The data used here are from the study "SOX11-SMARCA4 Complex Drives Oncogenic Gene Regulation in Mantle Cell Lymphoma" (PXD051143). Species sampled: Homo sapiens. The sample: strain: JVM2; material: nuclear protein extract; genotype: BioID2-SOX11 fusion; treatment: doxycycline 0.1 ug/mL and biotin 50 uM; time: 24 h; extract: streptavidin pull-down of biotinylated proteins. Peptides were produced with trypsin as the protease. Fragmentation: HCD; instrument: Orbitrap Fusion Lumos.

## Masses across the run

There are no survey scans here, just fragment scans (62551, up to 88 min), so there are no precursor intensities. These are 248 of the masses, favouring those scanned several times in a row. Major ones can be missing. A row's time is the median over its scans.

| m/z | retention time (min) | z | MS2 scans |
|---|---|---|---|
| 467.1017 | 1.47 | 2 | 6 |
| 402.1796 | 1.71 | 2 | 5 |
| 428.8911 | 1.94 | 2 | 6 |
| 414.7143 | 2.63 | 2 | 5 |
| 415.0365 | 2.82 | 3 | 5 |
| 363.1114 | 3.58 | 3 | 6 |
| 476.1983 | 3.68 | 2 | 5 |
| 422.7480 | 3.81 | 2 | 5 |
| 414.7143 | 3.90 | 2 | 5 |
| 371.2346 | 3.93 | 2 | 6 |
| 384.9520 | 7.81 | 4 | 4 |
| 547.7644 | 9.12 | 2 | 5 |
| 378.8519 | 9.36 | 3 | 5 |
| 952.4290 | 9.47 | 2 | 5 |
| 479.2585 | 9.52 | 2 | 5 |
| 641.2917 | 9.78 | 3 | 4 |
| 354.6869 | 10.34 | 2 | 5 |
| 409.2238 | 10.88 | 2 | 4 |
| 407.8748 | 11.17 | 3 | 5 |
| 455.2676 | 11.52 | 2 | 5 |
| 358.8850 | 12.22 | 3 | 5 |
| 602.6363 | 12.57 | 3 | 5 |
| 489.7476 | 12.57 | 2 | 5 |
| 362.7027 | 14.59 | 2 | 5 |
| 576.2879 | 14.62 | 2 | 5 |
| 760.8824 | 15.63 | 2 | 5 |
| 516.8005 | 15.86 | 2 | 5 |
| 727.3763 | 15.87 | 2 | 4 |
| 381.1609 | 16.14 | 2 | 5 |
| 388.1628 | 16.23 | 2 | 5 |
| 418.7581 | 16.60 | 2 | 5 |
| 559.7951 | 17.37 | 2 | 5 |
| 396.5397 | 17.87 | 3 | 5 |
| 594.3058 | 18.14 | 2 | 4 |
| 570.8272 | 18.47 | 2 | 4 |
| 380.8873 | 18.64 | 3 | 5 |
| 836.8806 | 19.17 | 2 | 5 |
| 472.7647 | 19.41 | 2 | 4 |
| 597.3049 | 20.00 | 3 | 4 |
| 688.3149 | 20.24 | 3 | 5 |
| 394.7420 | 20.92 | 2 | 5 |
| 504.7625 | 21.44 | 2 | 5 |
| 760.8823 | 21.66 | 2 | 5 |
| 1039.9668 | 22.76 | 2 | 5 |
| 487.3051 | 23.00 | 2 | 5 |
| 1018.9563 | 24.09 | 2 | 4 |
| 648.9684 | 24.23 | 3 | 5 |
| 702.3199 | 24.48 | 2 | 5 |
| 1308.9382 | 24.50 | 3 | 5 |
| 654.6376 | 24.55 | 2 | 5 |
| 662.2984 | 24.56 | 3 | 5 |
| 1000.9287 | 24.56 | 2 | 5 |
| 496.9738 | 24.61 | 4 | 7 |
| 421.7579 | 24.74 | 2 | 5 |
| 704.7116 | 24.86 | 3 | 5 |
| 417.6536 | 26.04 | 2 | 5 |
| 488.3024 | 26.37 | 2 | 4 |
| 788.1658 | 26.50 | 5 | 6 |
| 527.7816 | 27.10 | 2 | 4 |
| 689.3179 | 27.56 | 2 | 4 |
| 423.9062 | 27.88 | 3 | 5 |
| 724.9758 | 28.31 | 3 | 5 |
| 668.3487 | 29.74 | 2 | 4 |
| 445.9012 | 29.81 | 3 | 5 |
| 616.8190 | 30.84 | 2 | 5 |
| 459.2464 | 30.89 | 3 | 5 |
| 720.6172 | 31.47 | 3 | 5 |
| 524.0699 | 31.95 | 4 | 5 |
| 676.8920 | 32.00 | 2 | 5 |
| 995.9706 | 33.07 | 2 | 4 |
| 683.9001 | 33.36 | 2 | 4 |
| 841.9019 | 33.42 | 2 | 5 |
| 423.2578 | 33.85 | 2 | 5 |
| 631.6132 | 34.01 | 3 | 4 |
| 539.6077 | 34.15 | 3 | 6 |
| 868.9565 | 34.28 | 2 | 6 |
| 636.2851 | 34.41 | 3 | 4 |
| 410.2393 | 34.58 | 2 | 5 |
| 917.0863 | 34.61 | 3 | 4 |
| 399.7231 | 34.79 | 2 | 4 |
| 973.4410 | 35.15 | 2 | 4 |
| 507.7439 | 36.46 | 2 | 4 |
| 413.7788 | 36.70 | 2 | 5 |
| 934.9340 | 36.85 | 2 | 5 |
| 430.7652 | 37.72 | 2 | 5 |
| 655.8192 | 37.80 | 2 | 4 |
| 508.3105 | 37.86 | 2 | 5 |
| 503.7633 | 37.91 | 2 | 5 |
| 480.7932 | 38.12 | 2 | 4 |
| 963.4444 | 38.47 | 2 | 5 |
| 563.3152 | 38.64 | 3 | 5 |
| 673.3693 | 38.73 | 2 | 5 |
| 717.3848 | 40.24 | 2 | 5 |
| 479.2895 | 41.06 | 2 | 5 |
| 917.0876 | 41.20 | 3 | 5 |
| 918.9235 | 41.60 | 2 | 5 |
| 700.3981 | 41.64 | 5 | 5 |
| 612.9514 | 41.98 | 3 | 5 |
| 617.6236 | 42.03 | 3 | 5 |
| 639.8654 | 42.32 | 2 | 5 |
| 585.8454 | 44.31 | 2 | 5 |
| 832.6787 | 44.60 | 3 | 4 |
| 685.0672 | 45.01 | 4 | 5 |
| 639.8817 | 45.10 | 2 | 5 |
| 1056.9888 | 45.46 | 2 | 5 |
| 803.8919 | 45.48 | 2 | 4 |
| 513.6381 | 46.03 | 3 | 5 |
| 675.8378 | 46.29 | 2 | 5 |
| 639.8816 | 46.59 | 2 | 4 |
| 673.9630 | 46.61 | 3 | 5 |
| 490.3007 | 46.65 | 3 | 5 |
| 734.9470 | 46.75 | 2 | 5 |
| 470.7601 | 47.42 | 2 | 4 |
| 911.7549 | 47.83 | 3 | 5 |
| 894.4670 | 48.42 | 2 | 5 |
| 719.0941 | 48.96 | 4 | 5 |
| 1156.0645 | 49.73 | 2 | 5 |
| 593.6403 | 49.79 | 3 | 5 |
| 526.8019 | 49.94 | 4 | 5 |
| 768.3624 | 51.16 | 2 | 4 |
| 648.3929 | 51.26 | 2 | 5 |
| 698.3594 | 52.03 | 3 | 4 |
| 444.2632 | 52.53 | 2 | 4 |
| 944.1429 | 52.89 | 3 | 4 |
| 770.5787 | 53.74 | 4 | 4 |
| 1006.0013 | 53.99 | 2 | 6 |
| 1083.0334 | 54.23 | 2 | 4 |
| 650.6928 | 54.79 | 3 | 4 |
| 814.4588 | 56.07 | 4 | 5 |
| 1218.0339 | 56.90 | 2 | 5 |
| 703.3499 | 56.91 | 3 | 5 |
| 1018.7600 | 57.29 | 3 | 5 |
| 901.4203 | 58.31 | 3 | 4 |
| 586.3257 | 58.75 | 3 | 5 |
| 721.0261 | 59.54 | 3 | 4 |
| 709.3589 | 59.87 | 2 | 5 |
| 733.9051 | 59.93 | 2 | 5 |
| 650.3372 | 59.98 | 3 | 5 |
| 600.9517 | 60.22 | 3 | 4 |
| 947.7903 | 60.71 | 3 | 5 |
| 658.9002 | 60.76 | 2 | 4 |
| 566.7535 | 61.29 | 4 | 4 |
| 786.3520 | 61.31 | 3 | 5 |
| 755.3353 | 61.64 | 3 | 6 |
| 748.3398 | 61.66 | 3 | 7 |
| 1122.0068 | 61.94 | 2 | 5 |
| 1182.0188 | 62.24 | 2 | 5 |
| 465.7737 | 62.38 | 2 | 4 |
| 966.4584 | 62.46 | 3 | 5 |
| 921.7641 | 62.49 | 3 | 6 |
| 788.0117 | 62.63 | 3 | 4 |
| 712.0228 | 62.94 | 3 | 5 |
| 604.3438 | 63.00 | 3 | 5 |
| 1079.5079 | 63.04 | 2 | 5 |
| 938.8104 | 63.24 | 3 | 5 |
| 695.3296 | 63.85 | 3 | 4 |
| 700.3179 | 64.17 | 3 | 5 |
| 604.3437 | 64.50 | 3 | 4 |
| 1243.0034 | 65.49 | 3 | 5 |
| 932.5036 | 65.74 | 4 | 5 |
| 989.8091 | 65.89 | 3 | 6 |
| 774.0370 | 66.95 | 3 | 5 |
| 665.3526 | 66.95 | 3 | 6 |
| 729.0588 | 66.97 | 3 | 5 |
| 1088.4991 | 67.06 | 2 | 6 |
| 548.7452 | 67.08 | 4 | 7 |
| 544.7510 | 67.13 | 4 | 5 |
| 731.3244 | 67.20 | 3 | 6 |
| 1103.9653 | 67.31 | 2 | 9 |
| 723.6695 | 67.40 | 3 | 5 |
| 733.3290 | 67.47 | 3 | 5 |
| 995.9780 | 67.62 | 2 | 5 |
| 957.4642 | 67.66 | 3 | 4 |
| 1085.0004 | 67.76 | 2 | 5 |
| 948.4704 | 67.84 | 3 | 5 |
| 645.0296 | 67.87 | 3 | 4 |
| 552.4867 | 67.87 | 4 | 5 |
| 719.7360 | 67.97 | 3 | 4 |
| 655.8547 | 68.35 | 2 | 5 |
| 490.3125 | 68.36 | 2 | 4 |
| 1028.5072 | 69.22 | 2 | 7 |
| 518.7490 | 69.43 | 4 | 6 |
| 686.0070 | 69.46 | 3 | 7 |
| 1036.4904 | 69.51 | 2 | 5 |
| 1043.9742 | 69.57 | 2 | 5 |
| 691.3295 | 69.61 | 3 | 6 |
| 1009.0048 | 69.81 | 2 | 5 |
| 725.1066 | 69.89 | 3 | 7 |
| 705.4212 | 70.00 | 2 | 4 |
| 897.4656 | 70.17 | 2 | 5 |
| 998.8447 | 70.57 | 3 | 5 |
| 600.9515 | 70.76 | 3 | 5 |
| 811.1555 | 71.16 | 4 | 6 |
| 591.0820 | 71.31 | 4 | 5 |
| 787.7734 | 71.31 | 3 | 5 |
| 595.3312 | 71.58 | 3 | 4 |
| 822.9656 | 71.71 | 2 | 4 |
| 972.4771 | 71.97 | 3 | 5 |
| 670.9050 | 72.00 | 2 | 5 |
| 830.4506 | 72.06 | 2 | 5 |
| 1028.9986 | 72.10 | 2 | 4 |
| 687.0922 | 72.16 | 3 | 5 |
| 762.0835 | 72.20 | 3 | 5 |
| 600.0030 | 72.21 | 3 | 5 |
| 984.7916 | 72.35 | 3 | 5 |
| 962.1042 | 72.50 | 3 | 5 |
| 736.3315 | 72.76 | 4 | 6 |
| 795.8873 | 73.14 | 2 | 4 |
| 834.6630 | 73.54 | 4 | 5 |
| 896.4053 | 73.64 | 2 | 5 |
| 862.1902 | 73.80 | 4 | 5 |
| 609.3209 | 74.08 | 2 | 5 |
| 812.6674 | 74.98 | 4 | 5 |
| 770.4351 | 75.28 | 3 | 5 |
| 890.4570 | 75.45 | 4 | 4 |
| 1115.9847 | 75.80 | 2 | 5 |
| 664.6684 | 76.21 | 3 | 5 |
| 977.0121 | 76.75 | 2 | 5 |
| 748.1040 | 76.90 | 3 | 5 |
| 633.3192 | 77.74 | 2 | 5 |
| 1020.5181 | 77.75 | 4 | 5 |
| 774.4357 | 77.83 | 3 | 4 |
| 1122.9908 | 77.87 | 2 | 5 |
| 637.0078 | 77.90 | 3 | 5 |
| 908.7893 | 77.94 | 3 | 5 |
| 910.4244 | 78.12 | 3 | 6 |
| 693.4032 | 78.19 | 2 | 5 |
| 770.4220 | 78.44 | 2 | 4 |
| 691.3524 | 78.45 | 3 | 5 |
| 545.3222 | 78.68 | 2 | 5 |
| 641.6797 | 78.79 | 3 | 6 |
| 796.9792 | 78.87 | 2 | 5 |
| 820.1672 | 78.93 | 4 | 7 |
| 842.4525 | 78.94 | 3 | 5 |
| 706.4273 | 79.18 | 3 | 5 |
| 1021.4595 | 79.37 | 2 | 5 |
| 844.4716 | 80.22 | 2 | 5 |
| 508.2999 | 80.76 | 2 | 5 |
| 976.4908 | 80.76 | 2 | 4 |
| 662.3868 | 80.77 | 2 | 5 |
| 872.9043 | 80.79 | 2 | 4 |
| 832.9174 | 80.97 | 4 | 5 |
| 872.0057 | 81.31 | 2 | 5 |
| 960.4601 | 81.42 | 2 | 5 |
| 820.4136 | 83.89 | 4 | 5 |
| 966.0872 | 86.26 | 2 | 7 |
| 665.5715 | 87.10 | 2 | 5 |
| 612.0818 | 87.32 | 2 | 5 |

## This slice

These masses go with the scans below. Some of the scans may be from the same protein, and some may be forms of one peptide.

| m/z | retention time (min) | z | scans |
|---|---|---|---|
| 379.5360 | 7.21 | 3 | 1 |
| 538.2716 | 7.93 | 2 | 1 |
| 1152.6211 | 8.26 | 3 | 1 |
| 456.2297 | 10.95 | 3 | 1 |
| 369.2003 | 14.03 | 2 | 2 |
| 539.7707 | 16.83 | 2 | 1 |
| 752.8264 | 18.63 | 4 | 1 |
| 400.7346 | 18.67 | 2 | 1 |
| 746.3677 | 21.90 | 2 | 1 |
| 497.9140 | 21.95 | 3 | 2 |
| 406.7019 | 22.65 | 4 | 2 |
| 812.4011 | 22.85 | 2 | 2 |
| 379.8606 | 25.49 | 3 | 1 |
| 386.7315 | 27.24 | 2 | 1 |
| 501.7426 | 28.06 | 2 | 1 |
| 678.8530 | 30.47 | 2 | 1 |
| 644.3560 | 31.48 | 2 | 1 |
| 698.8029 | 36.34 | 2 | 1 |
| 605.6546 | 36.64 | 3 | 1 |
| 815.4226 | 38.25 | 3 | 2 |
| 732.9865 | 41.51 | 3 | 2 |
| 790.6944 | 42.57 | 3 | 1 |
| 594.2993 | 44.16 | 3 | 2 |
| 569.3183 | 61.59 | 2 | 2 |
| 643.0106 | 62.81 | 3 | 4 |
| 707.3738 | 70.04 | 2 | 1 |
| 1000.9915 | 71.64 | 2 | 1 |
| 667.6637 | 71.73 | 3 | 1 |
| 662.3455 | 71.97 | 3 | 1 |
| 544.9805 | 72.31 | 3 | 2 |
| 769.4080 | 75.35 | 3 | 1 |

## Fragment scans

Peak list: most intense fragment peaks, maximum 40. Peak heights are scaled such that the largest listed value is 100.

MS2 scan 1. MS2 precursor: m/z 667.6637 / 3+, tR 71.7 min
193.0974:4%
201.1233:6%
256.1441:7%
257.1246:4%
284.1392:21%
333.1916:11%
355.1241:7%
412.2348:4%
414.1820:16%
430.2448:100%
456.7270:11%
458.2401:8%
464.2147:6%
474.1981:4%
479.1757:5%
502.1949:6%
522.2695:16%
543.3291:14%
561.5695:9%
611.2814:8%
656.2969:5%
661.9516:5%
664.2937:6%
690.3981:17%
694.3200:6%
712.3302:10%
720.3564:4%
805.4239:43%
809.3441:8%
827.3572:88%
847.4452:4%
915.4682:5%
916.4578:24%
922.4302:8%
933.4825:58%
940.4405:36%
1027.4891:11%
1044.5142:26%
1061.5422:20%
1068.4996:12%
Candidate sequences:
1) YGKDFTDIQQDFLPWK (prob. 0.99)
From: Metastasis-associated protein MTA1 (MTA1, Q13330)
Interpreted peaks:
- 333.19: y2
- 430.24: y3
- 543.33: y4
- 690.40: y5
- 805.42: y6
- 933.48: y7
- 1061.54: y8
- 464.21: b4
- 611.28: b5
- 712.33: b6
- 827.36: b7
- 414.18: b7++
- 940.44: b8
- 1068.50: b9
- 656.30: b11++
- 412.23: y3-H2O
- 915.47: y7-H2O
- 916.46: y7-NH3
- 458.24: y7-H2O++
- 1044.51: y8-NH3
- 522.27: y8-H2O++
- 694.32: b6-H2O
- 809.34: b7-H2O
- 922.43: b8-H2O
- 193.10: a2
- 256.14: int PW-CO
- 257.12: int QQ
- 284.14: int PW
- 479.18: int DFTD

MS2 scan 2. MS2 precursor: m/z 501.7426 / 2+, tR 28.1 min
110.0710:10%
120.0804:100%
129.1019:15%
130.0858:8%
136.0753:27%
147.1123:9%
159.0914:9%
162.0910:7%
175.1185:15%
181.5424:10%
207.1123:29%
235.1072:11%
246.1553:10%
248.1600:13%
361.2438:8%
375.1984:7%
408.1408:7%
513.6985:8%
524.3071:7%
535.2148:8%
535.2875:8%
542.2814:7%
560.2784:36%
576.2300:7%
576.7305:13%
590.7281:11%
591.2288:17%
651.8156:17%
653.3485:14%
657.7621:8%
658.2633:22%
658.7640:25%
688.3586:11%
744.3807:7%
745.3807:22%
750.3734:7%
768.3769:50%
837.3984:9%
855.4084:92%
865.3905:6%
Candidate sequences:
1) FSDEYLTK (prob. 0.99)
From: Methyl-CpG-binding domain protein 4 (MBD4, O95243)
Interpreted peaks:
- 147.11: y1
- 248.16: y2
- 361.24: y3
- 524.31: y4
- 653.35: y5
- 768.38: y6
- 855.41: y7
- 235.11: b2
- 129.10: y1-H2O
- 130.09: y1-NH3
- 837.40: y7-H2O
- 207.11: a2
- 408.14: int DEY
- 120.08: immonium F
- 136.08: immonium Y

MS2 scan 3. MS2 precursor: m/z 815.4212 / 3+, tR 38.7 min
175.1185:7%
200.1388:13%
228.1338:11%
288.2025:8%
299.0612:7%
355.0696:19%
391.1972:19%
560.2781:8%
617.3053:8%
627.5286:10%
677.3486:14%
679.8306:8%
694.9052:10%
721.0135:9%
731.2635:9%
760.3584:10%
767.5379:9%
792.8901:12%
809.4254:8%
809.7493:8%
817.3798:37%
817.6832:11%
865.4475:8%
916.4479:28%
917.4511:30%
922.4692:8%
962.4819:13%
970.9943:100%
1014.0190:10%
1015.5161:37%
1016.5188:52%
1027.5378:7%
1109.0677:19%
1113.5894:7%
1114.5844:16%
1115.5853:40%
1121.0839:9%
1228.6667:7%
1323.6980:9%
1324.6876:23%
Candidate sequences:
1) QVYIPNYNKPNPN[+0.9840]QISVNNVK (prob. 0.25)
2) QVYIPNYNKPNPNQISVN[+0.9840]NVK (prob. 0.20)
3) QVYIPNYNKPNPNQ[+0.9840]ISVNNVK (prob. 0.20)
4) QVYIPNYNKPNPNQISVNN[+0.9840]VK (prob. 0.15)
5) other (prob. 0.20)
Positional isomers that this scan does not fully resolve.
From: Metastasis-associated protein MTA1 (MTA1, Q13330)
Interpreted peaks (first sequence):
- 1113.59: y10
- 1324.69: y12
- 865.45: y15++
- 922.47: y16++
- 970.99: y17++
- 1027.54: y18++
- 1109.07: y19++
- 228.13: b2
- 391.20: b3
- 962.48: y17-NH3++
- 200.14: a2
- 809.43: parent-H2O+++
- 809.75: parent-NH3+++
- 617.31: int PNYNK

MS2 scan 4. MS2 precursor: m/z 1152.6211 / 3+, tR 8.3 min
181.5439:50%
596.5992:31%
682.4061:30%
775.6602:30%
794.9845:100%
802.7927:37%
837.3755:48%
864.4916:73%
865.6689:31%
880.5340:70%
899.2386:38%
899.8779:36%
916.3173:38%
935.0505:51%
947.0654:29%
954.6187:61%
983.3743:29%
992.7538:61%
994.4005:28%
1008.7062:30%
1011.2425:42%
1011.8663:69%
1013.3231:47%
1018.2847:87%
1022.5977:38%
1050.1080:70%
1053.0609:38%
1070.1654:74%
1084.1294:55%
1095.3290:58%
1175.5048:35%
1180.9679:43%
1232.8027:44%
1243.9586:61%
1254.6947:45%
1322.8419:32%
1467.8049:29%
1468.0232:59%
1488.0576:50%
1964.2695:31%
Candidate sequences: unidentified

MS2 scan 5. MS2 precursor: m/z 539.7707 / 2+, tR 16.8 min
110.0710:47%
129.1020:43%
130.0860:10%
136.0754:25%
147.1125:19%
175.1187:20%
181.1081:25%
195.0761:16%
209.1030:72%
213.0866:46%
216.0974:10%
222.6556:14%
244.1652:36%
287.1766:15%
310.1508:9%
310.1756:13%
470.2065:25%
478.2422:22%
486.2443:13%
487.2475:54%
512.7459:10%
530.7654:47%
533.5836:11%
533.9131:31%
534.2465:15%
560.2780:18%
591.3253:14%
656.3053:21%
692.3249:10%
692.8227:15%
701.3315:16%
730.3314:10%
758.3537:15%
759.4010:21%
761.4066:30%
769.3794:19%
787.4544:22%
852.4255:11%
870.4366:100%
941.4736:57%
Candidate sequences:
1) HATLSVC[+57.0215]YK (prob. 0.99)
From: Metastasis-associated protein MTA1 (MTA1, Q13330)
Interpreted peaks:
- 147.11: y1
- 310.18: y2
- 470.21: y3
- 656.31: y5
- 870.44: y7
- 941.47: y8
- 209.10: b2
- 310.15: b3
- 129.10: y1-H2O
- 130.09: y1-NH3
- 852.43: y7-H2O
- 591.33: b6-H2O
- 181.11: a2
- 530.77: parent-H2O++
- 110.07: immonium H
- 136.08: immonium Y

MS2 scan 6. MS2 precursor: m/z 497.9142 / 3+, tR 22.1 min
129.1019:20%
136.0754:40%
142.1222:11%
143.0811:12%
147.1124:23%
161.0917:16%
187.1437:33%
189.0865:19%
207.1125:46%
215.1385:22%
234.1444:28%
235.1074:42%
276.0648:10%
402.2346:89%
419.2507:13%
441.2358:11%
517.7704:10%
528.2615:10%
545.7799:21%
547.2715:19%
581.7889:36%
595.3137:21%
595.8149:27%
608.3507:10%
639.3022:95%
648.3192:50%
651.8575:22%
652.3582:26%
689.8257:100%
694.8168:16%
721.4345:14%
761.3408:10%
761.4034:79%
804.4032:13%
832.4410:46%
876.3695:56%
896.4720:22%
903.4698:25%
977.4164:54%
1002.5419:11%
Candidate sequences:
1) LTDC[+57.0215]VVMRDPASK (prob. 0.99)
From: Heterogeneous nuclear ribonucleoproteins A2/B1 (HNRNPA2B1, P22626)
Interpreted peaks:
- 147.11: y1
- 234.14: y2
- 402.23: y4
- 804.40: y7
- 903.47: y8
- 1002.54: y9
- 581.79: y10++
- 639.30: y11++
- 689.83: y12++
- 215.14: b2
- 129.10: y1-H2O
- 187.14: a2
Probable second peptide in the scan: YALTGDEVK, charge 2, m/z 498.26; its peaks: b2 235.11, y5 547.27, y6 648.32, y7 761.40, y8 832.44

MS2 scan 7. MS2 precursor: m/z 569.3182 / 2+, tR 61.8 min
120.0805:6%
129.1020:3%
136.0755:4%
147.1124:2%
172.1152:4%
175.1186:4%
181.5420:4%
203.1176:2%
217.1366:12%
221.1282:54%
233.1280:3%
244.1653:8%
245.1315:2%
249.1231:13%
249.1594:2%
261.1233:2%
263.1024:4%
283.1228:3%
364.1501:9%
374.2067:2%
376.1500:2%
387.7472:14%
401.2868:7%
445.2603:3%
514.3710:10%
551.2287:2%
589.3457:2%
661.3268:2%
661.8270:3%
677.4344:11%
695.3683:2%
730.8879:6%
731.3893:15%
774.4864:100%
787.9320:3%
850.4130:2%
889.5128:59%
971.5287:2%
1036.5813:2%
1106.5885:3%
Candidate sequences:
1) TFDPYIIIR (prob. 0.99)
From: KRR1 small subunit processome component homolog (KRR1, Q13601)
Interpreted peaks:
- 175.12: y1
- 401.29: y3
- 514.37: y4
- 677.43: y5
- 774.49: y6
- 387.75: y6++
- 889.51: y7
- 445.26: y7++
- 1036.58: y8
- 249.12: b2
- 364.15: b3
- 221.13: a2
- 233.13: int PY-CO
- 261.12: int PY
- 263.10: int FD
- 374.21: int PYI
- 376.15: int DPY
- 120.08: immonium F
- 136.08: immonium Y

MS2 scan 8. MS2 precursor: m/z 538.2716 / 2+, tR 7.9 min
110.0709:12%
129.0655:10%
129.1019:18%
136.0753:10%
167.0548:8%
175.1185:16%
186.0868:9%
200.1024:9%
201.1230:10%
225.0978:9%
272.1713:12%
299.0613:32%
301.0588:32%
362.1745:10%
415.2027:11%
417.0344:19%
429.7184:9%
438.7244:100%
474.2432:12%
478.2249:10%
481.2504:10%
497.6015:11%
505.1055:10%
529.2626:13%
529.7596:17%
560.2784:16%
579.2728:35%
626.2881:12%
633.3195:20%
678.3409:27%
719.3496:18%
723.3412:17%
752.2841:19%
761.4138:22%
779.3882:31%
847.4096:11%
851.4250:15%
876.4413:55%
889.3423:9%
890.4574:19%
Candidate sequences:
1) GAAPTVTSSER (prob. 0.99)
From: Methyl-CpG-binding domain protein 4 (MBD4, O95243)
Interpreted peaks:
- 175.12: y1
- 478.22: y4
- 579.27: y5
- 678.34: y6
- 779.39: y7
- 876.44: y8
- 438.72: y8++
- 474.24: y9++
- 129.07: b2
- 200.10: b3
- 429.72: y8-H2O++
- 529.26: parent-H2O++
- 529.76: parent-NH3++
- 201.12: int TV
Probable second peptide in the scan: DRDYSDHPSGGSYR, charge 3, m/z 537.90; its peaks: y6 626.29, y7 723.34, b6 752.28, b7 889.34

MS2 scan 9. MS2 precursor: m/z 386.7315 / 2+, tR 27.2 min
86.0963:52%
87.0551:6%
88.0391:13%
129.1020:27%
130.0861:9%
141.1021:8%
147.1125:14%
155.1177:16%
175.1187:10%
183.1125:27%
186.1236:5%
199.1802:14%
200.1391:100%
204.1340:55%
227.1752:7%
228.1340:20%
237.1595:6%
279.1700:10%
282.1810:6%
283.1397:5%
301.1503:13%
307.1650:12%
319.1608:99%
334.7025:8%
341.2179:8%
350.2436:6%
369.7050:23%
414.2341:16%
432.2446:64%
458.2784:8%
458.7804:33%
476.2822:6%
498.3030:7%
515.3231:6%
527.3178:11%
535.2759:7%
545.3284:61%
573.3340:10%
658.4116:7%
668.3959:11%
Candidate sequences:
1) NLLLN[+0.9840]GK (prob. 0.98)
From: Metastasis-associated protein MTA1 (MTA1, Q13330) (or a close relative)
Interpreted peaks:
- 147.11: y1
- 204.13: y2
- 319.16: y3
- 432.24: y4
- 545.33: y5
- 658.41: y6
- 228.13: b2
- 341.22: b3
- 129.10: y1-H2O
- 130.09: y1-NH3
- 186.12: y2-H2O
- 301.15: y3-H2O
- 414.23: y4-H2O
- 87.06: a1
- 200.14: a2
- 199.18: int LL-CO
- 227.18: int LL
- 86.10: immonium L/I

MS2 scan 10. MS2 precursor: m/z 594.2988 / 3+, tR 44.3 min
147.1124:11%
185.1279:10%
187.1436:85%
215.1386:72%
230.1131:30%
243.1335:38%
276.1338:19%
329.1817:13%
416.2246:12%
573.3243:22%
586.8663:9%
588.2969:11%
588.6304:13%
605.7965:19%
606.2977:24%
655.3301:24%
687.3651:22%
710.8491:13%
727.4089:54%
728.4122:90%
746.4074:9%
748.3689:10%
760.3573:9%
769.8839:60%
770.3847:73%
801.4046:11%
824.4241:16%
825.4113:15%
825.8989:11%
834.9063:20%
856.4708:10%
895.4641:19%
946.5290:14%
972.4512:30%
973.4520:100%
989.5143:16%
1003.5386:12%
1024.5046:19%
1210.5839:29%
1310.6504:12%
Candidate sequences:
1) LETQVWEAHNPLTDK (prob. 0.99)
From: Metastasis-associated protein MTA1 (MTA1, Q13330)
Interpreted peaks:
- 147.11: y1
- 573.32: y5
- 687.37: y6
- 824.42: y7
- 895.46: y8
- 1024.50: y9
- 1210.58: y10
- 605.80: y10++
- 655.33: y11++
- 769.88: y13++
- 243.13: b2
- 710.85: y12-NH3++
- 825.90: y14-NH3++
- 215.14: a2
- 588.30: parent-H2O+++
- 588.63: parent-NH3+++
- 329.18: int TQV
- 606.30: y10++ 13C
- 770.38: y13++ 13C

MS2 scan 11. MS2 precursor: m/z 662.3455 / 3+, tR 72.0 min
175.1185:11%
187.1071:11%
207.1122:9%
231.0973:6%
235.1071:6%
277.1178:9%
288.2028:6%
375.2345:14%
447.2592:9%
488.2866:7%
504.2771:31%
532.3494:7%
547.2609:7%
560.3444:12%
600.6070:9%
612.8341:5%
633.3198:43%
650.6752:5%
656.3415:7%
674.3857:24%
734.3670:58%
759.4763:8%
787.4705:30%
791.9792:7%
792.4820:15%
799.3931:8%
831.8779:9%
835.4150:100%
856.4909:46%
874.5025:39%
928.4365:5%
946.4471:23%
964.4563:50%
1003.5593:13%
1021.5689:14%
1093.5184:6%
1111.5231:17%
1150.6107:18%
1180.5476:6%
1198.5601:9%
Candidate sequences:
1) K[+58.0055]LFIGGLSFETTEESLR (prob. 0.75)
2) other (prob. 0.25)
From: Heterogeneous nuclear ribonucleoproteins A2/B1 (HNRNPA2B1, P22626), if the peptide is right
Interpreted peaks:
- 175.12: y1
- 288.20: y2
- 375.23: y3
- 504.28: y4
- 633.32: y5
- 734.37: y6
- 835.42: y7
- 964.46: y8
- 1111.52: y9
- 1198.56: y10
- 447.26: b3
- 560.34: b4
- 674.39: b6
- 787.47: b7
- 874.50: b8
- 1021.57: b9
- 1150.61: b10
- 946.45: y8-H2O
- 1093.52: y9-H2O
- 547.26: y9-H2O++
- 1180.55: y10-H2O
- 856.49: b8-H2O
- 1003.56: b9-H2O
- 532.35: a4
- 759.48: a7
- 656.34: parent-H2O+++
- 207.11: int SF-CO
- 231.10: int ET
- 235.11: int SF
- 277.12: int FE

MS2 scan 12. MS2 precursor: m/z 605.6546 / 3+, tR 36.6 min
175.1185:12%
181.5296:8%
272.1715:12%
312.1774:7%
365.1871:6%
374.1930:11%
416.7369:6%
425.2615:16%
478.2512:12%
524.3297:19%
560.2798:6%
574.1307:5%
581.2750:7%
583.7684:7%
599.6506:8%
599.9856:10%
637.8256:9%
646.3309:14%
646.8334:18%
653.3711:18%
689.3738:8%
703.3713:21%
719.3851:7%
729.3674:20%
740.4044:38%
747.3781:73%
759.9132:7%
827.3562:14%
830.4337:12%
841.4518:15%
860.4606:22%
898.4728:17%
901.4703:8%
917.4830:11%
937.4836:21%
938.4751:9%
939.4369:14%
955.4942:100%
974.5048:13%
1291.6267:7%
Candidate sequences:
1) FRLDNTLGGTSEVIHR (prob. 0.99)
From: Paired amphipathic helix protein Sin3a (SIN3A, Q96ST3)
Interpreted peaks:
- 175.12: y1
- 312.18: y2
- 425.26: y3
- 524.33: y4
- 653.37: y5
- 740.40: y6
- 841.45: y7
- 898.47: y8
- 955.49: y9
- 478.25: y9++
- 646.33: b5
- 747.38: b6
- 374.19: b6++
- 860.46: b7
- 917.48: b8
- 974.50: b9
- 1291.63: b12
- 937.48: y9-H2O
- 938.48: y9-NH3
- 729.37: b6-H2O
- 365.19: b6-H2O++
- 719.39: a6
- 599.65: parent-H2O+++
- 599.99: parent-H2O+++ 13C

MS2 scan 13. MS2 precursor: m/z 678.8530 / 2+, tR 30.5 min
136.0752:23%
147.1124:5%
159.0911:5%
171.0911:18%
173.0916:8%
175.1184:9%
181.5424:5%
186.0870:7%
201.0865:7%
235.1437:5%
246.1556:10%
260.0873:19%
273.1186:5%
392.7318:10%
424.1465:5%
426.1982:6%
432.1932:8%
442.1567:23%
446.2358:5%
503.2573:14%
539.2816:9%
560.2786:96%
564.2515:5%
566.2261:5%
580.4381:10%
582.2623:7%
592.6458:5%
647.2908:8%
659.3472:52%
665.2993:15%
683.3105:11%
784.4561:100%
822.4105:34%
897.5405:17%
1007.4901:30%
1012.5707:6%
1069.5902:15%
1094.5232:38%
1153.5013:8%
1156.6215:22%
Candidate sequences:
1) EASGDLPEAQIVK (prob. 0.99)
From: Nuclear pore complex protein Nup98-Nup96 (NUP98, P52948)
Interpreted peaks:
- 147.11: y1
- 784.46: y7
- 392.73: y7++
- 897.54: y8
- 1012.57: y9
- 1069.59: y10
- 1156.62: y11
- 201.09: b2
- 442.16: b5-H2O
- 173.09: a2
- 260.09: int SGD
- 426.20: int PEAQ
- 539.28: int PEAQI

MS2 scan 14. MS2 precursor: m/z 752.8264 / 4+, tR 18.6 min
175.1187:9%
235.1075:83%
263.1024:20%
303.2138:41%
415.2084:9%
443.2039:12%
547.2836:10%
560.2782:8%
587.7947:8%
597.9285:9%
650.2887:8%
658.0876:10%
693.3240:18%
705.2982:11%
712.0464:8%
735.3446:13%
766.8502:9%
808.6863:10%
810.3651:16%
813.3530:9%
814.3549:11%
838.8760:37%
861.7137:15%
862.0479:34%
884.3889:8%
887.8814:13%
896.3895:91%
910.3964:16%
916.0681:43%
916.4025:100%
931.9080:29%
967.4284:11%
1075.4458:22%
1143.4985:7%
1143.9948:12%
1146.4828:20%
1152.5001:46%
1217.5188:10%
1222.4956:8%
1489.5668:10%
Candidate sequences:
1) DFYAAHPSADAAN[+0.9840]GSNEDRGEVADEDKR (prob. 0.99)
From: Polycomb complex protein BMI-1 (BMI1, P35226)
Interpreted peaks:
- 175.12: y1
- 303.21: y2
- 547.28: y4
- 587.79: y10++
- 766.85: y13++
- 810.37: y14++
- 838.88: y15++
- 896.39: y16++
- 597.93: y16+++
- 931.91: y17++
- 967.43: y18++
- 1152.50: y22++
- 814.35: y23+++
- 861.71: y25+++
- 916.07: y26+++
- 263.10: b2
- 705.30: b6
- 1075.45: b10
- 1146.48: b11
- 1217.52: b12
- 887.88: y16-NH3++
- 1143.50: y22-H2O++
- 1143.99: y22-NH3++
- 1222.50: b24-H2O++
- 235.11: a2
- 443.20: int YAAH
- 862.05: y25+++ 13C
- 916.40: y26+++ 13C

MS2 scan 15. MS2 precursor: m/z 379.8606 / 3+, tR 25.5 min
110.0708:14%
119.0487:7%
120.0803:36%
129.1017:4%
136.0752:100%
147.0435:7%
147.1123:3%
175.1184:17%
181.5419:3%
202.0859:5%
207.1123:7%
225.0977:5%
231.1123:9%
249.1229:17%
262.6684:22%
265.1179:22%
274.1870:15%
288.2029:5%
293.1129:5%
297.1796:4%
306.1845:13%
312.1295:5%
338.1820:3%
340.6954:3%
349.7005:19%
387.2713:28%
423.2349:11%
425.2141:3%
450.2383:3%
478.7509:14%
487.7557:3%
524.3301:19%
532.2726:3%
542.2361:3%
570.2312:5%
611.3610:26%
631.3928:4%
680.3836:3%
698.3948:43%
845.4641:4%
Candidate sequences:
1) YEFSSHIVR (prob. 0.99)
From: Zinc finger protein Helios (IKZF2, Q9UKS7) (or a close relative)
Interpreted peaks:
- 175.12: y1
- 274.19: y2
- 387.27: y3
- 524.33: y4
- 262.67: y4++
- 611.36: y5
- 306.18: y5++
- 698.39: y6
- 349.70: y6++
- 845.46: y7
- 423.23: y7++
- 487.76: y8++
- 293.11: b2
- 297.18: y5-H2O++
- 680.38: y6-H2O
- 340.70: y6-H2O++
- 478.75: y8-H2O++
- 265.12: a2
- 225.10: int SH
- 312.13: int SSH
- 338.18: int SHI
- 425.21: int SSHI
- 110.07: immonium H
- 120.08: immonium F
- 136.08: immonium Y

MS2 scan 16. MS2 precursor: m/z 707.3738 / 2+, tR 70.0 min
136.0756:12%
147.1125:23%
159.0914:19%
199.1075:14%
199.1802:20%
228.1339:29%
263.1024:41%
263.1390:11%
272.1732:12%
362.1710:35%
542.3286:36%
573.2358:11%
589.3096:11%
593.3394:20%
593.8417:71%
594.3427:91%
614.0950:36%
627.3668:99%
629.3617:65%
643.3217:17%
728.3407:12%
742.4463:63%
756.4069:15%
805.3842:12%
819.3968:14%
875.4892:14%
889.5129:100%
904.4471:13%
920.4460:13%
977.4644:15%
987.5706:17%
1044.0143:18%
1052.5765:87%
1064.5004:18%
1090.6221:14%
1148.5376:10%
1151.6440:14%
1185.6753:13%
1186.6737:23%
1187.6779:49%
Candidate sequences:
1) FDVYFISPQGLK (prob. 0.99)
From: Methyl-CpG-binding domain protein 4 (MBD4, O95243)
Interpreted peaks:
- 147.11: y1
- 542.33: y5
- 629.36: y6
- 742.45: y7
- 889.51: y8
- 1052.58: y9
- 1151.64: y10
- 263.10: b2
- 362.17: b3
- 136.08: immonium Y

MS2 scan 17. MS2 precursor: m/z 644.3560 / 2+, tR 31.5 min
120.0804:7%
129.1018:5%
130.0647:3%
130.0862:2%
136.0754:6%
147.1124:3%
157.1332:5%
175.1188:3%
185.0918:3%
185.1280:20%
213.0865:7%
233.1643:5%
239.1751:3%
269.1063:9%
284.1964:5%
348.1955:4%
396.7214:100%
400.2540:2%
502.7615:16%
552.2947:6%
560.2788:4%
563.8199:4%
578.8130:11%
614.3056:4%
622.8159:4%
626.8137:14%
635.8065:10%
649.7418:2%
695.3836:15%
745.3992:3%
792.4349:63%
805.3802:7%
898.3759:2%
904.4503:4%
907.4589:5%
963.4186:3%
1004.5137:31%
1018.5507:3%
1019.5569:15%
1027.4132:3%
Candidate sequences:
1) ALVPDPPGPPTAR (prob. 0.99)
From: Coiled-coil domain-containing protein 71L (CCDC71L, Q8N9Z2)
Interpreted peaks:
- 175.12: y1
- 695.38: y7
- 348.20: y7++
- 792.43: y8
- 396.72: y8++
- 907.46: y9
- 1004.51: y10
- 502.76: y10++
- 552.29: y11++
- 185.13: b2
- 284.20: b3
- 157.13: a2
- 185.09: int PD-CO
- 213.09: int PD

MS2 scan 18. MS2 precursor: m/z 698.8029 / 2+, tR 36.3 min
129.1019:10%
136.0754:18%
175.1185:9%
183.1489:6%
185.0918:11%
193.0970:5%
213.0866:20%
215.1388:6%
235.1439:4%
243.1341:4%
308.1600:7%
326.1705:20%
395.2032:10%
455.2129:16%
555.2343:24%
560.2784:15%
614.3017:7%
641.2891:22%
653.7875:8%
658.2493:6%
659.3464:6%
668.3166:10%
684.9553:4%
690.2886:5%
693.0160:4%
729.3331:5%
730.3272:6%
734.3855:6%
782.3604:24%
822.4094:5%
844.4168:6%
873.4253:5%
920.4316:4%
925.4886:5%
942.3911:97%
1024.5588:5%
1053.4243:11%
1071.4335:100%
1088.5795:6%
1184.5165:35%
Candidate sequences:
1) DPLEC[+57.0215]NIC[+57.0215]GYR (prob. 0.99)
From: Zinc finger protein Helios (IKZF2, Q9UKS7)
Interpreted peaks:
- 175.12: y1
- 395.20: y3
- 555.23: y4
- 668.32: y5
- 782.36: y6
- 942.39: y7
- 1071.43: y8
- 1184.52: y9
- 641.29: y10++
- 213.09: b2
- 326.17: b3
- 455.21: b4
- 1053.42: y8-H2O
- 308.16: b3-H2O
- 185.09: a2
- 690.29: parent-NH3++
- 215.14: int LE-CO
- 243.13: int LE
- 136.08: immonium Y

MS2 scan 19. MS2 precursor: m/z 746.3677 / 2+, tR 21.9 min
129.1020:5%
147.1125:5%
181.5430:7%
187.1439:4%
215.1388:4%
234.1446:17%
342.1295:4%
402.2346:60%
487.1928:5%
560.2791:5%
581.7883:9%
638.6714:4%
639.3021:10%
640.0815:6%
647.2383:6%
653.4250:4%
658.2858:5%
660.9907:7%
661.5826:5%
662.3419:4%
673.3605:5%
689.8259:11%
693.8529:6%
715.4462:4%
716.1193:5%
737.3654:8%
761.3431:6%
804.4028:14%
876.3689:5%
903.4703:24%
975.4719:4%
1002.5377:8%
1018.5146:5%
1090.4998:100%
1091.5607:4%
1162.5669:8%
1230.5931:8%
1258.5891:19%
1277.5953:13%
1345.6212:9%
The same neutral mass as scan 6, at another charge and at about the same time. Recurring here: that scan's y2, y4, y7, y8, y9, y10++, y11++ and y12++.
Candidate sequences:
1) LTDC[+57.0215]VVMRDPASK (prob. 0.99)
From: Heterogeneous nuclear ribonucleoproteins A2/B1 (HNRNPA2B1, P22626)
Interpreted peaks:
- 147.11: y1
- 234.14: y2
- 402.23: y4
- 673.36: y6
- 804.40: y7
- 903.47: y8
- 1002.54: y9
- 1162.57: y10
- 581.79: y10++
- 1277.60: y11
- 639.30: y11++
- 689.83: y12++
- 215.14: b2
- 975.47: b8
- 1090.50: b9
- 1258.59: b11
- 1345.62: b12
- 129.10: y1-H2O
- 187.14: a2
- 1230.59: a11
- 737.37: parent-H2O++

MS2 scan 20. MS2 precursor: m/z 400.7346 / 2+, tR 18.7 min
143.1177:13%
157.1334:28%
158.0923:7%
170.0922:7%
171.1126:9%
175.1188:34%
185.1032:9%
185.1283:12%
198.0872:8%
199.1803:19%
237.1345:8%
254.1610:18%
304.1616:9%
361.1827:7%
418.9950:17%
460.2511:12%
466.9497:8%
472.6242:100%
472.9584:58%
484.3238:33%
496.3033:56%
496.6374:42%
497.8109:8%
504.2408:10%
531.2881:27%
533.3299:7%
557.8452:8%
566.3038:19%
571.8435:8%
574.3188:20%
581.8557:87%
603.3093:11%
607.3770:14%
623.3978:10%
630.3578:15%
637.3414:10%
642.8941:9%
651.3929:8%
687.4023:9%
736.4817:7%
Candidate sequences:
1) GLVAVGER (prob. 0.99)
From: Protein SON (SON, P18583)
Interpreted peaks:
- 175.12: y1
- 304.16: y2
- 361.18: y3
- 460.25: y4
- 531.29: y5
- 630.36: y6
- 171.11: b2
- 158.09: y1-NH3
- 143.12: a2

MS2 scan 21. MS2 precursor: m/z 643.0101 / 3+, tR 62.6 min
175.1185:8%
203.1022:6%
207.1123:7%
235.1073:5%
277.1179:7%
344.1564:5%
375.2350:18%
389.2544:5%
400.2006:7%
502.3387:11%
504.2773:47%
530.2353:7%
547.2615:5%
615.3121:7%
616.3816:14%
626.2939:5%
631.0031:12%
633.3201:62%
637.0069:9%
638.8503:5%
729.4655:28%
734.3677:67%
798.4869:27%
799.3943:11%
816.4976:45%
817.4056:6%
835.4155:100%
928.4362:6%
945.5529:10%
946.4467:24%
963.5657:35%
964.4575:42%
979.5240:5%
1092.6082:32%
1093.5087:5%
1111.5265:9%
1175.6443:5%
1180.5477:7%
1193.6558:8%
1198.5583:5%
Candidate sequences:
1) KLFIGGLSFETTEESLR (prob. 0.99)
From: Heterogeneous nuclear ribonucleoproteins A2/B1 (HNRNPA2B1, P22626)
Interpreted peaks:
- 175.12: y1
- 375.24: y3
- 504.28: y4
- 633.32: y5
- 734.37: y6
- 835.42: y7
- 964.46: y8
- 1111.53: y9
- 1198.56: y10
- 389.25: b3
- 502.34: b4
- 616.38: b6
- 729.47: b7
- 816.50: b8
- 963.57: b9
- 1092.61: b10
- 1193.66: b11
- 615.31: y5-H2O
- 817.41: y7-H2O
- 946.45: y8-H2O
- 1093.51: y9-H2O
- 547.26: y9-H2O++
- 1180.55: y10-H2O
- 798.49: b8-H2O
- 945.55: b9-H2O
- 1175.64: b11-H2O
- 638.85: b12-H2O++
- 637.01: parent-H2O+++
- 203.10: int TT
- 207.11: int SF-CO
- 235.11: int SF
- 277.12: int FE

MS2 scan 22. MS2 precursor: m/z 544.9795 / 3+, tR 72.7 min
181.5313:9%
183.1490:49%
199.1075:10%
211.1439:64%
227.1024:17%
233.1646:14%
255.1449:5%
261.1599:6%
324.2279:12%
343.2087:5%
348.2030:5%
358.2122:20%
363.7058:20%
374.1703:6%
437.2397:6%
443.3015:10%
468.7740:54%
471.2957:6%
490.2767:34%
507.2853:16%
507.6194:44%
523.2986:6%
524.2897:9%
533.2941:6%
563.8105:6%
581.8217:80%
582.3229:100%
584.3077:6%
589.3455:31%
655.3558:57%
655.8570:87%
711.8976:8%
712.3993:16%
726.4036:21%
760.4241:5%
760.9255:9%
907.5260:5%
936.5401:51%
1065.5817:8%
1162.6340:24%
Candidate sequences:
1) LPLFPEPLHVFAPR (prob. 0.99)
From: DNA (cytosine-5)-methyltransferase 1 (DNMT1, P26358)
Interpreted peaks:
- 343.21: y3
- 490.28: y4
- 589.35: y5
- 726.40: y6
- 363.71: y6++
- 936.54: y8
- 468.77: y8++
- 1065.58: y9
- 533.29: y9++
- 1162.63: y10
- 581.82: y10++
- 655.36: y11++
- 437.24: y11+++
- 711.90: y12++
- 760.42: y13++
- 507.29: y13+++
- 211.14: b2
- 324.23: b3
- 471.30: b4
- 907.53: b8
- 255.14: y2-NH3
- 524.29: y9-H2O++
- 183.15: a2
- 443.30: a4
- 199.11: int PE-CO
- 227.10: int PE
- 233.16: int LF-CO
- 261.16: int LF
- 348.20: int PLH
- 358.21: int PLF
- 374.17: int FPE
- 584.31: int PLFPE
- 582.32: y10++ 13C
- 655.86: y11++ 13C

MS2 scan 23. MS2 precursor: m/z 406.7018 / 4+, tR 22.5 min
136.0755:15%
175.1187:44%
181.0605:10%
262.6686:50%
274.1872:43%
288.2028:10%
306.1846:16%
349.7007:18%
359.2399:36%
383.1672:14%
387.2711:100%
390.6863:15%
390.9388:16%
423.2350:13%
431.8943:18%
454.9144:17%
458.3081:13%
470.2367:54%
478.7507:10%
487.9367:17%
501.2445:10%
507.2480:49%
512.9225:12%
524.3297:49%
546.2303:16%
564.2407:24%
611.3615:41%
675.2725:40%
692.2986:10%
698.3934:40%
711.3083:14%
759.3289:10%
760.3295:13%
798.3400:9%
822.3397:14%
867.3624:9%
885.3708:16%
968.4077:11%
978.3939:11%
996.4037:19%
Against scan 15, this peptide measures about 486.22 Da heavier. Recurring here: scan 15's y3, y4, y4++, y5, y5++, y6, y6++ and y7++.
Candidate sequences:
1) SQDRYEFSSHIVR (prob. 0.99)
From: Zinc finger protein Helios (IKZF2, Q9UKS7) (or a close relative)
Interpreted peaks:
- 175.12: y1
- 274.19: y2
- 387.27: y3
- 524.33: y4
- 262.67: y4++
- 611.36: y5
- 306.18: y5++
- 698.39: y6
- 349.70: y6++
- 423.24: y7++
- 431.89: y10+++
- 470.24: y11+++
- 512.92: y12+++
- 478.75: y8-H2O++
- 996.40: b8-NH3
- 564.24: int DRYE
- 136.08: immonium Y

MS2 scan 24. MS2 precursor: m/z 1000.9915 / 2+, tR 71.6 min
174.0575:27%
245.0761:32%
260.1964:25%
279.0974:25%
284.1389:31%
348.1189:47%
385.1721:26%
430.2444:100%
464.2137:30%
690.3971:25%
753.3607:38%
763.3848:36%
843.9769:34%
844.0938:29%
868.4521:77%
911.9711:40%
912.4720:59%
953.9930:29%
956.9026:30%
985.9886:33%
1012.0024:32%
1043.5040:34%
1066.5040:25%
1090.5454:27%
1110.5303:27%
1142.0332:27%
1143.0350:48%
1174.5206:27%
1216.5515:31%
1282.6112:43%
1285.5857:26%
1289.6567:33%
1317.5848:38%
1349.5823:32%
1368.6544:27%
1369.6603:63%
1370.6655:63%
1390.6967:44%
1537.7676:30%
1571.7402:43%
Same neutral mass as scan 1, in a different charge state and at about the same time. The peaks in common include scan 1's b4, y3 and y5.
Candidate sequences:
1) YGKDFTDIQQDFLPWK (prob. 0.90)
From: Metastasis-associated protein MTA1 (MTA1, Q13330)
Interpreted peaks:
- 430.24: y3
- 690.40: y5
- 1289.66: y10
- 1390.70: y11
- 1537.77: y12
- 464.21: b4
- 1571.74: b13

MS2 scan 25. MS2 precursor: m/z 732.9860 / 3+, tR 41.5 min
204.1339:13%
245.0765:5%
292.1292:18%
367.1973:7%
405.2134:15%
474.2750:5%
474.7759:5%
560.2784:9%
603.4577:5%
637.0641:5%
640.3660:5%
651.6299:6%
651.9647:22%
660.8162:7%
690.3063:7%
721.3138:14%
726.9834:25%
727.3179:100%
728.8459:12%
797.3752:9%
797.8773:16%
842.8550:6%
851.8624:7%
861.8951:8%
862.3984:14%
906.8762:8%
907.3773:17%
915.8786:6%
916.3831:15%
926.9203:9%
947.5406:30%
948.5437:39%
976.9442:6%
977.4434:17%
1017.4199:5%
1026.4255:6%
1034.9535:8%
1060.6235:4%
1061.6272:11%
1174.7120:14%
Candidate sequences:
1) EDTEEHHLRDYFEEYGK (prob. 0.90)
From: Heterogeneous nuclear ribonucleoproteins A2/B1 (HNRNPA2B1, P22626)
Interpreted peaks:
- 204.13: y2
- 367.20: y3
- 728.85: y11++
- 797.38: y12++
- 861.90: y13++
- 976.94: y15++
- 651.63: y15+++
- 245.08: b2
- 915.88: b14++
- 906.88: b14-H2O++
- 726.98: parent-H2O+++
- 727.32: parent-NH3+++
- 797.88: y12++ 13C
- 862.40: y13++ 13C
- 907.38: b14-H2O++ 13C

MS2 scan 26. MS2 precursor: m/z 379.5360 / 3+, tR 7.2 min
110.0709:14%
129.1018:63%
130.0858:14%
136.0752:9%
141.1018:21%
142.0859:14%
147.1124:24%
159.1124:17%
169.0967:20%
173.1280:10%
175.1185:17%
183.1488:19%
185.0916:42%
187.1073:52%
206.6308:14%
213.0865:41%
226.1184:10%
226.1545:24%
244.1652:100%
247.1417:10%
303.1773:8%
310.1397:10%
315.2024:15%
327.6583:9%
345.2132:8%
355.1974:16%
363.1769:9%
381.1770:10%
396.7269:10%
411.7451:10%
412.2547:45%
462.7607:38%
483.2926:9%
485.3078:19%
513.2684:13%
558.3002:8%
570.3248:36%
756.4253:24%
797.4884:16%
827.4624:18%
Candidate sequences:
1) PDPSK[+42.0106]SAPAPK (prob. 0.98)
From: Histone H2B type 3-B (H2BC26, Q8N257)
Interpreted peaks:
- 147.11: y1
- 244.17: y2
- 315.20: y3
- 412.25: y4
- 206.63: y4++
- 483.29: y5
- 570.32: y6
- 827.46: y8
- 462.76: y9++
- 213.09: b2
- 310.14: b3
- 327.66: b6++
- 363.18: b7++
- 129.10: y1-H2O
- 130.09: y1-NH3
- 226.15: y2-H2O
- 185.09: a2
- 141.10: int AP-CO
- 169.10: int AP
- 355.20: int PSK[+42.0106]
- 513.27: int PSK[+42.0106]SA

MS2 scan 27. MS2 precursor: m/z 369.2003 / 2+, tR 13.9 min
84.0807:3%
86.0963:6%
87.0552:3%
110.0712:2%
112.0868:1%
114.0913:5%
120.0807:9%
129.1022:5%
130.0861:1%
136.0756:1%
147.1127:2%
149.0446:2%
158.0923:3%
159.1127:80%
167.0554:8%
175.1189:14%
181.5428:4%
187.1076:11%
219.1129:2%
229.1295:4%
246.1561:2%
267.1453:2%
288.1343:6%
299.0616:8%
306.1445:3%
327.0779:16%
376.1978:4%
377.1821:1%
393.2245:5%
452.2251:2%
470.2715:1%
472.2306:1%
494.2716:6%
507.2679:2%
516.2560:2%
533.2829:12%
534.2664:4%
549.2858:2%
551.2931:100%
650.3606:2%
Candidate sequences:
1) SVGTFAR (prob. 0.99)
From: Metastasis-associated protein MTA1 (MTA1, Q13330)
Interpreted peaks:
- 175.12: y1
- 246.16: y2
- 393.22: y3
- 494.27: y4
- 551.29: y5
- 650.36: y6
- 187.11: b2
- 158.09: y1-NH3
- 229.13: y2-NH3
- 376.20: y3-NH3
- 533.28: y5-H2O
- 534.27: y5-NH3
- 267.15: y5-H2O++
- 159.11: a2
- 219.11: int FA
- 288.13: int GTF-H2O
- 306.14: int GTF
- 377.18: int GTFA
- 112.09: immonium R-NH3
- 120.08: immonium F

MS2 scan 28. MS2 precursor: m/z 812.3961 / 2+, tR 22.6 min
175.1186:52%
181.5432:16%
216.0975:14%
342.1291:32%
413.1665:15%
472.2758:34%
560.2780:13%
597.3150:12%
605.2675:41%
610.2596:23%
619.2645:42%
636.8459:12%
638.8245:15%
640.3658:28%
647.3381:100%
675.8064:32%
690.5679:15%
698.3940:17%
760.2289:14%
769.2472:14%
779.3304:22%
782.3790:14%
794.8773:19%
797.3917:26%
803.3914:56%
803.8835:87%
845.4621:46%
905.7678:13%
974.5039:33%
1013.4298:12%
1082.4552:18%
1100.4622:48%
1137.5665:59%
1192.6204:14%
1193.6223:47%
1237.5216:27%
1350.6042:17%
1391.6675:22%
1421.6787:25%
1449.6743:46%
Against scan 15, the neutral mass is about 486.22 Da heavier. The peaks in common include that scan's y1, y6 and y7. Moved by the same mass: scan 15's b2 to 779.33 (b6 here).
Candidate sequences:
1) SQDRYEFSSHIVR (prob. 0.99)
From: Zinc finger protein Helios (IKZF2, Q9UKS7) (or a close relative)
Interpreted peaks:
- 175.12: y1
- 698.39: y6
- 845.46: y7
- 974.50: y8
- 1137.57: y9
- 647.34: y10++
- 216.10: b2
- 779.33: b6
- 1013.43: b8
- 1100.46: b9
- 1237.52: b10
- 619.26: b10++
- 1350.60: b11
- 675.81: b11++
- 1449.67: b12
- 560.28: y9-H2O++
- 638.82: y10-NH3++
- 1391.67: y11-NH3
- 1082.46: b9-H2O
- 610.26: b10-H2O++
- 1421.68: a12
- 803.39: parent-H2O++
- 803.88: parent-NH3++

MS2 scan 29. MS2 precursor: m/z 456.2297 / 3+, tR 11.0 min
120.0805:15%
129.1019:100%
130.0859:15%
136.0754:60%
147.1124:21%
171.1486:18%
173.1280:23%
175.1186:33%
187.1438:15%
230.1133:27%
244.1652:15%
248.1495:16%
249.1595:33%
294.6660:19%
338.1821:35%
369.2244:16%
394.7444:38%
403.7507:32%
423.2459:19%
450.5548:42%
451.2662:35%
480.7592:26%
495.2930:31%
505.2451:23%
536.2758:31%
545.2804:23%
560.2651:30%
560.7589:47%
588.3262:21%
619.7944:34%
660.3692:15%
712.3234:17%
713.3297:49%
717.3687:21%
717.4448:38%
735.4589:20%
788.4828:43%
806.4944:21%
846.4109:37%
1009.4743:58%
Candidate sequences:
1) KTQYEEHIYR (prob. 0.99)
From: Paired amphipathic helix protein Sin3a (SIN3A, Q96ST3)
Interpreted peaks:
- 175.12: y1
- 338.18: y2
- 451.27: y3
- 588.33: y4
- 294.67: y4++
- 717.37: y5
- 846.41: y6
- 1009.47: y7
- 505.25: y7++
- 619.79: y9++
- 560.27: y8-H2O++
- 560.76: y8-NH3++
- 450.55: parent-NH3+++
- 230.11: int TQ
- 136.08: immonium Y

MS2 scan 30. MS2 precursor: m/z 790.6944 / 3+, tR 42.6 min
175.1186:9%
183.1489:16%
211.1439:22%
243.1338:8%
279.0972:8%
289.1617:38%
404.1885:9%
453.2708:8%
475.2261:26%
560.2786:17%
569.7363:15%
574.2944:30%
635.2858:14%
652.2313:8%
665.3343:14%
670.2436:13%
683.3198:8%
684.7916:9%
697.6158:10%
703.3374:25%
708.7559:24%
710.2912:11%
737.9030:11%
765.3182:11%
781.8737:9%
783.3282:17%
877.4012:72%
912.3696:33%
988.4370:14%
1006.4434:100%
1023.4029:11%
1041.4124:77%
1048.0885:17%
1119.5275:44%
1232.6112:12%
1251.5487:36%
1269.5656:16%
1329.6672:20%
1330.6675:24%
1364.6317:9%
Candidate sequences:
1) GHDEGSSLEEPLIESSEVADNR (prob. 0.99)
From: Zinc finger protein Helios (IKZF2, Q9UKS7)
Interpreted peaks:
- 175.12: y1
- 289.16: y2
- 404.19: y3
- 475.23: y4
- 574.29: y5
- 703.34: y6
- 877.40: y8
- 1006.44: y9
- 1119.53: y10
- 1232.61: y11
- 1329.67: y12
- 665.33: y12++
- 670.24: b7
- 783.33: b8
- 912.37: b9
- 1041.41: b10
- 569.74: b11++
- 1251.55: b12
- 1364.63: b13
- 988.44: y9-H2O
- 652.23: b7-H2O
- 765.32: b8-H2O
- 1023.40: b10-H2O
- 183.15: int PL-CO
- 211.14: int PL
- 243.13: int LE
- 453.27: int EPLI
- 1330.67: y12 13C

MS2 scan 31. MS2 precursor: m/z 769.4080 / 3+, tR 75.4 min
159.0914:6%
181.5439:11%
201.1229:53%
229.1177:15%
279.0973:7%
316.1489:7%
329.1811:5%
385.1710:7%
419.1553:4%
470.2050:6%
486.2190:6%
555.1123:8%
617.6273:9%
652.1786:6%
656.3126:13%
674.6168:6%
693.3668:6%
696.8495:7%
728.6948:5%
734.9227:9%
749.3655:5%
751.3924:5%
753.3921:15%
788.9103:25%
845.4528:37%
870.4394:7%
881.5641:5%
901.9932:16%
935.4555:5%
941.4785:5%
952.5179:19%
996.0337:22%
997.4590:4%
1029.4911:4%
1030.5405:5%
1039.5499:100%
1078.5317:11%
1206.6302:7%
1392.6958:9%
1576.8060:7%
Against scan 5, this peptide measures about 1227.68 Da heavier. The peaks in common include that scan's y3, y5, y7 and y8.
Candidate sequences:
1) DISSTLIALADKHATLSVC[+57.0215]YK (prob. 0.99)
From: Metastasis-associated protein MTA1 (MTA1, Q13330)
Interpreted peaks:
- 470.21: y3
- 656.31: y5
- 870.44: y7
- 941.48: y8
- 1078.53: y9
- 1206.63: y10
- 1392.70: y12
- 696.85: y12++
- 753.39: y13++
- 1576.81: y14
- 788.91: y14++
- 845.45: y15++
- 901.99: y16++
- 952.52: y17++
- 996.03: y18++
- 1039.55: y19++
- 693.37: y19+++
- 229.12: b2
- 316.15: b3
- 1030.54: y19-H2O++
- 385.17: b4-H2O
- 486.22: b5-H2O
- 201.12: a2

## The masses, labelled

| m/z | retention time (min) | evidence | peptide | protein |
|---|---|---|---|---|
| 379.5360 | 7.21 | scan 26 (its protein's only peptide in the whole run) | PDPSK[+42.0106]SAPAPK | H2BC26 (rests on one peptide) |
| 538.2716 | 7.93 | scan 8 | GAAPTVTSSER | MBD4 |
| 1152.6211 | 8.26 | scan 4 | unknown | - |
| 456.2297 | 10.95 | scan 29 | KTQYEEHIYR | SIN3A |
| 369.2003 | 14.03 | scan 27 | SVGTFAR | MTA1 |
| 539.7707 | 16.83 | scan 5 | HATLSVC[+57.0215]YK | MTA1 |
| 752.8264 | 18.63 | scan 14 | DFYAAHPSADAAN[+0.9840]GSNEDRGEVADEDKR | BMI1 |
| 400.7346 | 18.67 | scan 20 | GLVAVGER | SON |
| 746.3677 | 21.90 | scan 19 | LTDC[+57.0215]VVMRDPASK | HNRNPA2B1 |
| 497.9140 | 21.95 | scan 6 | LTDC[+57.0215]VVMRDPASK | HNRNPA2B1 |
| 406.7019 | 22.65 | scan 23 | SQDRYEFSSHIVR | IKZF2 (or a close relative) |
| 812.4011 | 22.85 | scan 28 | SQDRYEFSSHIVR | IKZF2 (or a close relative) |
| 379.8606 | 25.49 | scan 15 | YEFSSHIVR | IKZF2 (or a close relative) |
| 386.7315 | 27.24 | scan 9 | NLLLN[+0.9840]GK | MTA1 (or a close relative) |
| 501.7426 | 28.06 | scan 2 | FSDEYLTK | MBD4 |
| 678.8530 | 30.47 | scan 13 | EASGDLPEAQIVK | NUP98 |
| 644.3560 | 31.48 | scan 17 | ALVPDPPGPPTAR | CCDC71L |
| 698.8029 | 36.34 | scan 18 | DPLEC[+57.0215]NIC[+57.0215]GYR | IKZF2 |
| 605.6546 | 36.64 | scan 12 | FRLDNTLGGTSEVIHR | SIN3A |
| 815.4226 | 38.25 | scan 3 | QVYIPNYNKPNPN[+0.9840]QISVNNVK (site uncertain) | MTA1 |
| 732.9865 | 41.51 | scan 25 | EDTEEHHLRDYFEEYGK | HNRNPA2B1 |
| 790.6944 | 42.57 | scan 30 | GHDEGSSLEEPLIESSEVADNR | IKZF2 |
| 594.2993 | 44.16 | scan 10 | LETQVWEAHNPLTDK | MTA1 |
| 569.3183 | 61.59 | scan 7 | TFDPYIIIR | KRR1 |
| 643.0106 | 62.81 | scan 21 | KLFIGGLSFETTEESLR | HNRNPA2B1 |
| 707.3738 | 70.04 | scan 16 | FDVYFISPQGLK | MBD4 |
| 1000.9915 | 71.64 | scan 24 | YGKDFTDIQQDFLPWK | MTA1 |
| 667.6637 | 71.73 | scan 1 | YGKDFTDIQQDFLPWK | MTA1 |
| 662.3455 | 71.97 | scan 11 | K[+58.0055]LFIGGLSFETTEESLR (uncertain) | HNRNPA2B1, if the peptide is right |
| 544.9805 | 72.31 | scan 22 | LPLFPEPLHVFAPR | DNMT1 |
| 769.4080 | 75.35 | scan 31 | DISSTLIALADKHATLSVC[+57.0215]YK | MTA1 |

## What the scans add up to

- Scans 1, 3, 5, 9, 10, 24, 27 and 31: 7 peptides of Metastasis-associated protein MTA1 (MTA1, Q13330). These scans cover residues 50-70, 194-208, 219-225, 303-318, 353-373 and 620-626 of its 715 residues. 1 of the peptides could also come from a close relative.
- Scans 2, 8 and 16: 3 peptides of Methyl-CpG-binding domain protein 4 (MBD4, O95243). These scans cover residues 15-25, 106-117 and 519-526 of its 580 residues.
- Scans 6, 19, 21 and 25: 3 peptides of Heterogeneous nuclear ribonucleoproteins A2/B1 (HNRNPA2B1, P22626). These scans cover residues 22-38, 47-59 and 121-137 of its 353 residues. Scan 11 may belong here too.
- Scans 12 and 29: 2 peptides of Paired amphipathic helix protein Sin3a (SIN3A, Q96ST3). These scans cover residues 602-611 and 651-666 of its 1273 residues.
- Scans 15, 18, 23, 28 and 30: 4 peptides of Zinc finger protein Helios (IKZF2, Q9UKS7). These scans cover residues 73-94 and 497-520 of its 526 residues. 2 of the peptides could also come from a close relative.